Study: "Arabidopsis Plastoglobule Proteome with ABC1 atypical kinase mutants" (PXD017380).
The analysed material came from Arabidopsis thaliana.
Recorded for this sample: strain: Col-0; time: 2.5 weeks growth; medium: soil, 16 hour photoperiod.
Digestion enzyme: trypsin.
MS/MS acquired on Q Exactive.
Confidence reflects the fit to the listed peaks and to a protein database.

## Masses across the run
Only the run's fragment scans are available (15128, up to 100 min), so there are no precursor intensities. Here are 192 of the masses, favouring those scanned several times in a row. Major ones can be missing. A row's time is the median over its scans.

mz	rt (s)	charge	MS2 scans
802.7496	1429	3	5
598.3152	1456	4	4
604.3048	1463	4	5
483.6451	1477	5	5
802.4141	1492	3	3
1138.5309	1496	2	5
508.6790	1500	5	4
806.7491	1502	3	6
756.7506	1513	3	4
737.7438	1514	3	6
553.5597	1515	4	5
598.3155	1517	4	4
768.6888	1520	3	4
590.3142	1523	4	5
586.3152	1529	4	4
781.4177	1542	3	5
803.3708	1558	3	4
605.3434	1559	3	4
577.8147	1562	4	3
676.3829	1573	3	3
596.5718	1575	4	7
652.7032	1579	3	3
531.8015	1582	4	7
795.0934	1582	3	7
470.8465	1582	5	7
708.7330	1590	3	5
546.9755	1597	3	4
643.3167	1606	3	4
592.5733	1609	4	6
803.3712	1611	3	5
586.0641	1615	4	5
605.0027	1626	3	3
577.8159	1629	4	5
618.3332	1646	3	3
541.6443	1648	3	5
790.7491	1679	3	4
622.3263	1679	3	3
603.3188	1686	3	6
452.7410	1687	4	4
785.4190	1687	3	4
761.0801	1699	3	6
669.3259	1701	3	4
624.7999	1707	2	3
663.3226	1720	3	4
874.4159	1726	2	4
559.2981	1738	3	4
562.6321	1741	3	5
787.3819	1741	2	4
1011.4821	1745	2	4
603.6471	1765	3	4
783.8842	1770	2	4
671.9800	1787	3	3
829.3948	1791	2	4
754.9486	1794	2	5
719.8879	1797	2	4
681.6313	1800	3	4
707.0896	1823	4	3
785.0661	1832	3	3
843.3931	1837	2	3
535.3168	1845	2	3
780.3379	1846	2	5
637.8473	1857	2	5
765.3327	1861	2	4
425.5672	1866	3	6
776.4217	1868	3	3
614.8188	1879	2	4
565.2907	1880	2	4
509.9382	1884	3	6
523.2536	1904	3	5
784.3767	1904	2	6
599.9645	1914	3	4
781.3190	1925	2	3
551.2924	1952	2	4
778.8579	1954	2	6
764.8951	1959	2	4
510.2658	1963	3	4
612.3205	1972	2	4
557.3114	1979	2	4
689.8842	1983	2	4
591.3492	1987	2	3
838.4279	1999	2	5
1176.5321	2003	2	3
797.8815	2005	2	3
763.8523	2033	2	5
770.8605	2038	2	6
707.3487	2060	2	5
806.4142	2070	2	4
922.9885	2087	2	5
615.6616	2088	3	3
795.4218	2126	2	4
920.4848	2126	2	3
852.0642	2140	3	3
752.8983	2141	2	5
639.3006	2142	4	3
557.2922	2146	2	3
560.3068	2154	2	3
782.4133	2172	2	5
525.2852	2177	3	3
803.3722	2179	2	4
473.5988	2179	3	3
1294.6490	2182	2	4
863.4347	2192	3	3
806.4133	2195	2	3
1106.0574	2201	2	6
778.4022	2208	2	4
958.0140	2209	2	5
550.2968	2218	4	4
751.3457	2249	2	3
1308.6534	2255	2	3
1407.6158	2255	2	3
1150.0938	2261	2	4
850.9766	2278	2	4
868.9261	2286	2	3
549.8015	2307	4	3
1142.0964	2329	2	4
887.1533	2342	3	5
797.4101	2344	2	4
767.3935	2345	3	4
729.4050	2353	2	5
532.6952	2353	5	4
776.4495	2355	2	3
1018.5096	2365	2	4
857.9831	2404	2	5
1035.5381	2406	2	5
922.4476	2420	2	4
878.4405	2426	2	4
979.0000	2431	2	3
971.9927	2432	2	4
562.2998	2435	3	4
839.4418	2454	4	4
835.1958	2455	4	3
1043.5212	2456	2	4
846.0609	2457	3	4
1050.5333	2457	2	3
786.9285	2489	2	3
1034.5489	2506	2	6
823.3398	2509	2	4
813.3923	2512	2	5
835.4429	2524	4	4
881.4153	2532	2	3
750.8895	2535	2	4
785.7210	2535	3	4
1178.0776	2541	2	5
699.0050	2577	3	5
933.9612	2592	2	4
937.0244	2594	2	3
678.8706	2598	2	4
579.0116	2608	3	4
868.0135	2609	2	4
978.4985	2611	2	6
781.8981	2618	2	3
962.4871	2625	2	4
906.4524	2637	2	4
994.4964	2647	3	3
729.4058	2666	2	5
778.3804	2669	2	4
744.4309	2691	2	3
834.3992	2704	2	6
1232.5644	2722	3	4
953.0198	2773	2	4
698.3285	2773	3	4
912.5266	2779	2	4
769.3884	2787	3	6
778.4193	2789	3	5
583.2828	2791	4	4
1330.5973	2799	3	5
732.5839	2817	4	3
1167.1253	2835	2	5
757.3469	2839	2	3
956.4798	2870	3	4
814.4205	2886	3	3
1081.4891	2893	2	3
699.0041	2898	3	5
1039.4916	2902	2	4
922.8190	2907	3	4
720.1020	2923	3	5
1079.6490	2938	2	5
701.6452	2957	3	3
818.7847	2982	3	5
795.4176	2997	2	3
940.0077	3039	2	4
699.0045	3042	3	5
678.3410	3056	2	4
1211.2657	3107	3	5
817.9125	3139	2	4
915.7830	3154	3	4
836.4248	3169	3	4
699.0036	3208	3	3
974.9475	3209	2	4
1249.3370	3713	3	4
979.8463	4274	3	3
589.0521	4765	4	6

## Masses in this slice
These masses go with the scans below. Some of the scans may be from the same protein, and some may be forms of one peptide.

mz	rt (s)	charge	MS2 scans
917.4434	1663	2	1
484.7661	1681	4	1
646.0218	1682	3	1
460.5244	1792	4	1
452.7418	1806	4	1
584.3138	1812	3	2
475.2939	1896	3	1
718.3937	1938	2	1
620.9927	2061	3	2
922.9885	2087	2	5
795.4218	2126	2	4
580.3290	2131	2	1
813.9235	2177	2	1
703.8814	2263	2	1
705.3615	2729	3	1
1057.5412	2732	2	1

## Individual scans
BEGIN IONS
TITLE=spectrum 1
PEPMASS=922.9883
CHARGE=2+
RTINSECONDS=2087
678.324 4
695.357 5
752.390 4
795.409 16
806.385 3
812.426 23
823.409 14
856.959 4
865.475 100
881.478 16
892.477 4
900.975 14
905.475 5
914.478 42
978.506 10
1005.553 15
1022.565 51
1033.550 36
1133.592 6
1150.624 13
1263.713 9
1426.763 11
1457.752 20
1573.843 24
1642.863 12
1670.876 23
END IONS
Peak labels: 812.426 y8, 1022.565 y10, 1150.624 y11, 1263.713 y12, 1426.763 y13, 1573.843 y14, 865.475 y15 2+, 695.357 b5, 823.409 b6, 1033.550 b8, 1457.752 b12, 1670.876 b15, 795.409 y8-NH3, 1005.553 y10-NH3, 1133.592 y11-NH3, 856.959 y15-NH3 2+, 678.324 b5-NH3, 806.385 b6-NH3, 1642.863 a15, 914.478 prec-NH3 2+
Ranking:
- DRFYLQPLPPTEAAAR	99%
Source protein: Oxygen-evolving enhancer protein 3-1, chloroplastic (PSBQ1, Q9XFT3)

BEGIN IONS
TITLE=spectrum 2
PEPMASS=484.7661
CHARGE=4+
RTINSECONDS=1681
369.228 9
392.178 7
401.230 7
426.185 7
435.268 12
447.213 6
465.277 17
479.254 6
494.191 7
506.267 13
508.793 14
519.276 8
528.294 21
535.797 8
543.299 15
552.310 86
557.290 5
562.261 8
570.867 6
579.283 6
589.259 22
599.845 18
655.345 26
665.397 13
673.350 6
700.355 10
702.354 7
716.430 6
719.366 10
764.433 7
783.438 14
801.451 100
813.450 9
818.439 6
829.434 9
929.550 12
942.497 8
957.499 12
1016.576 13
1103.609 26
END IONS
Peak labels: 519.276 y4, 801.451 y6, 401.230 y6 2+, 929.550 y7, 465.277 y7 2+, 1016.576 y8, 508.793 y8 2+, 1103.609 y9, 552.310 y9 2+, 665.397 y11 2+, 392.178 b3, 783.438 y6-H2O, 543.299 y9-H2O 2+, 599.845 y10-H2O 2+, 764.433 y13-NH3 2+, 589.259 b5-H2O, 702.354 b6-H2O, 655.345 int PK(+57.02)DEK
Ranking:
- YDLNTIISSKPK(+57.02)DEKK	35%
Source protein: Oxygen-evolving enhancer protein 3-1, chloroplastic (PSBQ1, Q9XFT3), if the peptide is right

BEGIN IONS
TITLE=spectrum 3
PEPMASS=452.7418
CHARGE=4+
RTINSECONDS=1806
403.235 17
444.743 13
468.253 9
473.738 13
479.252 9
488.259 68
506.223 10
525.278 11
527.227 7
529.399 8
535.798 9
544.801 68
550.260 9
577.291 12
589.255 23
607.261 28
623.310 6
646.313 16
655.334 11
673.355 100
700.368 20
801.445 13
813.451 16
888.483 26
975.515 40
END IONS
Peak labels: 673.355 y5, 801.445 y6, 888.483 y7, 444.743 y7 2+, 975.515 y8, 488.259 y8 2+, 544.801 y9 2+, 506.223 b4, 655.334 y5-H2O, 479.252 y8-H2O 2+, 535.798 y9-H2O 2+, 700.368 y12-NH3 2+, 589.255 b5-H2O
Ranking:
- YDLNTIISSKPK(+57.02)DEK	55%
- YDLNTIISSKPKDE(+57.02)K	10%
- YDLNTIISSKPKDEK(+57.02)	5%
These differ only in where the modification sits.
Source protein: Oxygen-evolving enhancer protein 3-1, chloroplastic (PSBQ1, Q9XFT3), if the peptide is right

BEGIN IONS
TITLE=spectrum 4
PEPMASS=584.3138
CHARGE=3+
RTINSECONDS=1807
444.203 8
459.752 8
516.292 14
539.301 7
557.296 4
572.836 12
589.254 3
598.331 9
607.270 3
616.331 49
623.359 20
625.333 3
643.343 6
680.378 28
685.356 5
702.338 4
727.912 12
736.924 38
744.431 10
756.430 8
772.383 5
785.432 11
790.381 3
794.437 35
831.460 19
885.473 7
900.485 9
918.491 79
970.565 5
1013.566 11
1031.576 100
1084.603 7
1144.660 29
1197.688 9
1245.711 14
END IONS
Peak labels: 616.331 y5, 744.431 y6, 831.460 y7, 918.491 y8, 459.752 y8 2+, 1031.576 y9, 516.292 y9 2+, 1144.660 y10, 572.836 y10 2+, 1245.711 y11, 623.359 y11 2+, 680.378 y12 2+, 736.924 y13 2+, 794.437 y14 2+, 607.270 b5, 900.485 y8-H2O, 1013.566 y9-H2O, 727.912 y13-H2O 2+, 785.432 y14-H2O 2+
Ranking:
- YDLNTIISSKPKDEK	99%
Source protein: Oxygen-evolving enhancer protein 3-1, chloroplastic (PSBQ1, Q9XFT3)

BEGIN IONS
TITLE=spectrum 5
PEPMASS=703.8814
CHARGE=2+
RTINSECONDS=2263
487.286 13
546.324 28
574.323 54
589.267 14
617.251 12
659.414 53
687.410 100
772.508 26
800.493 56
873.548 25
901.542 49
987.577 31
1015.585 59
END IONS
Relative to scan 4, the neutral mass is about 344.17 Da lighter. Moved by the same mass: that scan's y7 to 487.286 (y4 here), y8 to 574.323 (y5 here), y9 to 687.410 (y6 here), y10 to 800.493 (y7 here), y11 to 901.542 (y8 here).
Peak labels: 487.286 y4, 574.323 y5, 687.410 y6, 800.493 y7, 901.542 y8, 1015.585 y9, 589.267 b5-H2O
Ranking:
- YDLNTIISSK(+27.99)PK	65%
- YDLNTIISS(+27.99)KPK	15%
These differ only in where the modification sits.
Source protein: Oxygen-evolving enhancer protein 3-1, chloroplastic (PSBQ1, Q9XFT3), if the peptide is right

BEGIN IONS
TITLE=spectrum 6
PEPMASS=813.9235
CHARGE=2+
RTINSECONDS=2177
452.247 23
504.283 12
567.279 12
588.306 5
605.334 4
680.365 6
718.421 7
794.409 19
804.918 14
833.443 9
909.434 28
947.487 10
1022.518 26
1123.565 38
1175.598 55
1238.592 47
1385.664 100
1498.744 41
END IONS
Peak labels: 452.247 y4, 567.279 y5, 680.365 y6, 794.409 y7, 909.434 y8, 1022.518 y9, 1123.565 y10, 1238.592 y11, 1385.664 y12, 1498.744 y13, 504.283 b4, 605.334 b5, 718.421 b6, 833.443 b7, 947.487 b8, 1175.598 b10, 588.306 b10 2+, 804.918 prec-H2O 2+
Ranking:
- KLFDTIDNLDYAAK	99%
Source protein: Oxygen-evolving enhancer protein 3-1, chloroplastic (PSBQ1, Q9XFT3)

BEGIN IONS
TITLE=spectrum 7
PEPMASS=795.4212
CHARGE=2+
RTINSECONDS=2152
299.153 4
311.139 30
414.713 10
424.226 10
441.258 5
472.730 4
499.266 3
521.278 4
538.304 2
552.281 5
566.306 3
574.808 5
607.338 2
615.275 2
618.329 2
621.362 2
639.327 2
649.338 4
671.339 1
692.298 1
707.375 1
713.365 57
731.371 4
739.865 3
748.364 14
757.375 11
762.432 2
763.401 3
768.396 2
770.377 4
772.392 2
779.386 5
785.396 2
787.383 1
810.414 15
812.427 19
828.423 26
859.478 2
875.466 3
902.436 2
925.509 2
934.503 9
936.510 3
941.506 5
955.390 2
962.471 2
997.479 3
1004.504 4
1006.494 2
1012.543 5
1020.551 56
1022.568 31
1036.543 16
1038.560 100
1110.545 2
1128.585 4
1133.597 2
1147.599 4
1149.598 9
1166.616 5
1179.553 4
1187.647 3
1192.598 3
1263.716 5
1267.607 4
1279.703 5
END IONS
Peak labels: 618.329 y6, 731.371 y7, 828.423 y8, 414.713 y8 2+, 941.506 y9, 1038.560 y10, 1166.616 y11, 1279.703 y12, 311.139 b2, 424.226 b3, 552.281 b4, 649.338 b5, 762.432 b6, 859.478 b7, 499.266 y5-H2O, 713.365 y7-H2O, 810.414 y8-H2O, 1020.551 y10-H2O, 1149.598 y11-NH3, 574.808 y11-H2O 2+
Ranking:
- FYLQPLPP(+15.99)TEAAAR	70%
Source protein: Oxygen-evolving enhancer protein 3-1, chloroplastic (PSBQ1, Q9XFT3), if the peptide is right

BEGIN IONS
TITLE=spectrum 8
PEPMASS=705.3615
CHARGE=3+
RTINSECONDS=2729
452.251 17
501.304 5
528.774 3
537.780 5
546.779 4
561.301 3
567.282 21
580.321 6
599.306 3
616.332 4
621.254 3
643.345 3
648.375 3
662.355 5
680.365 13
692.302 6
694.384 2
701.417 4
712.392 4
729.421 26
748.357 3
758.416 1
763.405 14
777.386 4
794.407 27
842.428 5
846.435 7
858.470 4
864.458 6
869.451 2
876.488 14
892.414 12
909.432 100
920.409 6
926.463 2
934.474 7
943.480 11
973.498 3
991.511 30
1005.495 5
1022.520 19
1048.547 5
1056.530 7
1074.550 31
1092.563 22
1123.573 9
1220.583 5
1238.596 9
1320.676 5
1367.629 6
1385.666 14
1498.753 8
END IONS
Against scan 6, the neutral mass is about 487.23 Da heavier. Shared peaks include scan 6's y6, y7, y8, y9, y10, y11, y12 and y13. Moved by the same mass: scan 6's b4 to 991.511 (b8 here), b5 to 1092.563 (b9 here), b7 to 1320.676 (b11 here).
Peak labels: 452.251 y4, 567.282 y5, 680.365 y6, 794.407 y7, 909.432 y8, 1022.520 y9, 1123.573 y10, 1238.596 y11, 1385.666 y12, 1498.753 y13, 842.428 y14 2+, 943.480 y16 2+, 616.332 b5, 729.421 b6, 876.488 b7, 991.511 b8, 1092.563 b9, 546.779 b9 2+, 1320.676 b11, 662.355 y6-H2O, 777.386 y7-NH3, 892.414 y8-NH3, 1005.495 y9-NH3, 1220.583 y11-H2O, 934.474 y16-H2O 2+, 599.306 b5-NH3, 712.392 b6-NH3, 858.470 b7-H2O, 973.498 b8-H2O, 1074.550 b9-H2O, 537.780 b9-H2O 2+, 501.304 int LTTK(+57.02)
Ranking:
- DLTTK(+57.02)LFDTIDNLDYAAK	70%
Source protein: Oxygen-evolving enhancer protein 3-1, chloroplastic (PSBQ1, Q9XFT3), if the peptide is right

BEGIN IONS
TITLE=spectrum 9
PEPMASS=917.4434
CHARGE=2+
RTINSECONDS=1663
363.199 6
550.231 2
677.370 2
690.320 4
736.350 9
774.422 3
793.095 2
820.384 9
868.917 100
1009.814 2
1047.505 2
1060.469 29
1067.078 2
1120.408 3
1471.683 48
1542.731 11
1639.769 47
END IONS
Peak labels: 690.320 y6, 1060.469 y10, 1471.683 y15, 736.350 y15 2+, 1542.731 y16, 1639.769 y17, 820.384 y17 2+, 868.917 y18 2+, 363.199 b4, 774.422 b9
Ranking:
- PPPAPSGGLPGTDNSDQAR	90%
Source protein: a variant or close relative of Oxygen-evolving enhancer protein 3-1, chloroplastic (PSBQ1, Q9XFT3)

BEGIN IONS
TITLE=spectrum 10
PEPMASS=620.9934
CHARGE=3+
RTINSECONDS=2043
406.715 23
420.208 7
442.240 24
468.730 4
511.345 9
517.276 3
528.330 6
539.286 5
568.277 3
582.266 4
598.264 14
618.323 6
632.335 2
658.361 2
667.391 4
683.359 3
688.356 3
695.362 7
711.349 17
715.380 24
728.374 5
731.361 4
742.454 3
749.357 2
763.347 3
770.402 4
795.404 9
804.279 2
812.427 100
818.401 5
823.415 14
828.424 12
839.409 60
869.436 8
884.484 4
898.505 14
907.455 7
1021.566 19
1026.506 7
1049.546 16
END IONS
Peak labels: nothing assigned
Ranking: not identified

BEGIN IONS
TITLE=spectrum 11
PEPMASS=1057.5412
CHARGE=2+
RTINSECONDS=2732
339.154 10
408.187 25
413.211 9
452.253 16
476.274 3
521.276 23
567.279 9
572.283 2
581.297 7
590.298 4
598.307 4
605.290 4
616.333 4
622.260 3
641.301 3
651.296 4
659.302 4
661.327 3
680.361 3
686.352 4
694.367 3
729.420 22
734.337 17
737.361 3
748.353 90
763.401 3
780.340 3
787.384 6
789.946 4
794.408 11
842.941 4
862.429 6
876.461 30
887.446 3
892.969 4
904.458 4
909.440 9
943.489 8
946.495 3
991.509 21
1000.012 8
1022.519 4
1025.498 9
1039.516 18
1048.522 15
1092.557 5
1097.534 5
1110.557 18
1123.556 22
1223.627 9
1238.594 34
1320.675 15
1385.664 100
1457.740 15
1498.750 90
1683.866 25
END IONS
Compared with scan 6, this peptide measures about 487.24 Da heavier. Recurring here: that scan's y5, y6, y7, y8, y9, y11, y12 and y13. Moved by the same mass: scan 6's b4 to 991.509 (b8 here), b5 to 1092.557 (b9 here), b7 to 1320.675 (b11 here).
Peak labels: 452.253 y4, 567.279 y5, 680.361 y6, 794.408 y7, 909.440 y8, 1022.519 y9, 1238.594 y11, 1385.664 y12, 1498.750 y13, 1683.866 y14, 892.969 y15 2+, 943.489 y16 2+, 616.333 b5, 729.420 b6, 991.509 b8, 1092.557 b9, 1320.675 b11
Ranking:
- DLTTK(+57.02)LFDTIDNLDYAAK	75%
Source protein: Oxygen-evolving enhancer protein 3-1, chloroplastic (PSBQ1, Q9XFT3), if the peptide is right

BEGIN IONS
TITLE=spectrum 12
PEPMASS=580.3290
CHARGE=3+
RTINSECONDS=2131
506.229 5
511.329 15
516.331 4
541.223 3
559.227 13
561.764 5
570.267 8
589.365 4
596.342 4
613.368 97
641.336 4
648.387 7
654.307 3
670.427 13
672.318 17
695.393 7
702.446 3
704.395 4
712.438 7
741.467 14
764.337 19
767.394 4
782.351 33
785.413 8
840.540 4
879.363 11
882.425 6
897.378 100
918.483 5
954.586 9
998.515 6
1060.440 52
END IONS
Peak labels: 613.368 y5, 741.467 y6, 840.540 y7, 954.586 y8, 648.387 y11 2+, 712.438 y12 2+, 559.227 b5, 672.318 b6, 785.413 b7, 998.515 b9, 596.342 y5-NH3, 541.223 b5-H2O, 654.307 b6-H2O, 767.394 b7-H2O, 882.425 b8-NH3
Ranking:
- ES(+27.99)AKDIINVKPLIDR	55%
- (+27.99)-ESAKDIINVKPLIDR	30%
These differ only in where the modification sits.
Source protein: Oxygen-evolving enhancer protein 3-1, chloroplastic (PSBQ1, Q9XFT3)

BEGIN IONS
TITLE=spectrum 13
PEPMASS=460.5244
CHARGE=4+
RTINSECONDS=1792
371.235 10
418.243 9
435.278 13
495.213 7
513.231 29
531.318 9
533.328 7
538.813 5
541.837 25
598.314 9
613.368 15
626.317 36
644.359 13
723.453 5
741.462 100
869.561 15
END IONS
Peak labels: 418.243 y3, 531.318 y4, 741.462 y6, 371.235 y6 2+, 869.561 y7, 435.278 y7 2+, 541.837 y9 2+, 723.453 y6-H2O, 533.328 y9-NH3 2+, 513.231 b5-H2O, 626.317 b6-H2O
Ranking:
- ESAKDIINVKPLIDRK	90%
Source protein: Oxygen-evolving enhancer protein 3-1, chloroplastic (PSBQ1, Q9XFT3)

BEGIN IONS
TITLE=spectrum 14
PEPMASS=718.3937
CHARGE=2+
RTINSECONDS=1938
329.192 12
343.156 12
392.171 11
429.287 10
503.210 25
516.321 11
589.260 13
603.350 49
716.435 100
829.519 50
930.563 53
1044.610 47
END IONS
Relative to scan 4, the neutral mass is about 315.15 Da lighter. Moved by the same mass: that scan's y6 to 429.287 (y3 here), y7 to 516.321 (y4 here), y8 to 603.350 (y5 here), y9 to 716.435 (y6 here), y10 to 829.519 (y7 here).
Peak labels: 429.287 y3, 516.321 y4, 603.350 y5, 716.435 y6, 829.519 y7, 930.563 y8, 1044.610 y9, 589.260 b5-H2O
Ranking:
- YDLNTIISSK(+57.02)PK	65%
- YDLNTIISSKPK(+57.02)	5%
These differ only in where the modification sits.
Source protein: Oxygen-evolving enhancer protein 3-1, chloroplastic (PSBQ1, Q9XFT3), if the peptide is right

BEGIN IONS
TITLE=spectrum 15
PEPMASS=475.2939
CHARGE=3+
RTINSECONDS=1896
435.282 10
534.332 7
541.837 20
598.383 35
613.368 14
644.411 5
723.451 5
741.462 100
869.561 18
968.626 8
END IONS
Relative to scan 13, this peptide measures about 415.21 Da lighter. The peaks in common include that scan's y6, y7, y7 2+ and y9 2+.
Peak labels: 644.411 y5, 741.462 y6, 869.561 y7, 435.282 y7 2+, 968.626 y8, 541.837 y9 2+, 598.383 y10 2+, 723.451 y6-H2O
Ranking:
- DIINVKPLIDRK	99%
Source protein: Oxygen-evolving enhancer protein 3-1, chloroplastic (PSBQ1, Q9XFT3)

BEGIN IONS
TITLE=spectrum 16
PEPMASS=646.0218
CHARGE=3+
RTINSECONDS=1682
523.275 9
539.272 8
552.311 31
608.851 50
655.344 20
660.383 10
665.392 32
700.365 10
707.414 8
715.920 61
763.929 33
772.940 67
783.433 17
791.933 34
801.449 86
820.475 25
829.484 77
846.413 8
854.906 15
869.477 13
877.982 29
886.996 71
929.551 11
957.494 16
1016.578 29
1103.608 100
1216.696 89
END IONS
Peak labels: 801.449 y6, 929.551 y7, 1016.578 y8, 1103.608 y9, 552.311 y9 2+, 1216.696 y10, 608.851 y10 2+, 665.392 y11 2+, 715.920 y12 2+, 772.940 y13 2+, 829.484 y14 2+, 886.996 y15 2+, 783.433 y6-H2O, 763.929 y13-H2O 2+, 820.475 y14-H2O 2+, 877.982 y15-H2O 2+, 655.344 int PK(+57.02)DEK
Ranking:
- YDLNTIISSKPK(+57.02)DEKK	30%
- YDLNTIISSKPKDEK(+57.02)K	30%
These differ only in where the modification sits.
Source protein: Oxygen-evolving enhancer protein 3-1, chloroplastic (PSBQ1, Q9XFT3), if the peptide is right

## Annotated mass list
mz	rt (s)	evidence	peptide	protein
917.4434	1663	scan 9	PPPAPSGGLPGTDNSDQAR	a variant or close relative of PSBQ1
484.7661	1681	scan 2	YDLNTIISSKPK(+57.02)DEKK (only a guess)	PSBQ1, if the peptide is right
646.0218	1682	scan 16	YDLNTIISSKPK(+57.02)DEKK (only a guess)	PSBQ1, if the peptide is right
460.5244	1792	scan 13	ESAKDIINVKPLIDRK	PSBQ1
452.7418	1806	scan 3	YDLNTIISSKPK(+57.02)DEK (uncertain)	PSBQ1, if the peptide is right
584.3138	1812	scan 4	YDLNTIISSKPKDEK	PSBQ1
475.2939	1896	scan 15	DIINVKPLIDRK	PSBQ1
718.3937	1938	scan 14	YDLNTIISSK(+57.02)PK (uncertain)	PSBQ1, if the peptide is right
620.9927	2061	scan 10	no label	-
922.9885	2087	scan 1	DRFYLQPLPPTEAAAR	PSBQ1
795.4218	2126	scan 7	FYLQPLPP(+15.99)TEAAAR (uncertain)	PSBQ1, if the peptide is right
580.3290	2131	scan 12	ES(+27.99)AKDIINVKPLIDR (site uncertain)	PSBQ1
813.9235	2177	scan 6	KLFDTIDNLDYAAK	PSBQ1
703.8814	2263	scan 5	YDLNTIISSK(+27.99)PK (uncertain)	PSBQ1, if the peptide is right
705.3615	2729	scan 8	DLTTK(+57.02)LFDTIDNLDYAAK (uncertain)	PSBQ1, if the peptide is right
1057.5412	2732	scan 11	DLTTK(+57.02)LFDTIDNLDYAAK (uncertain)	PSBQ1, if the peptide is right

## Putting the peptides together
- Scans 1, 4, 6, 9, 12, 13 and 15: 7 peptides of Oxygen-evolving enhancer protein 3-1, chloroplastic (PSBQ1, Q9XFT3) or of its close relatives. Scans 2, 3, 5, 7, 8, 11, 14 and 16 may belong here too.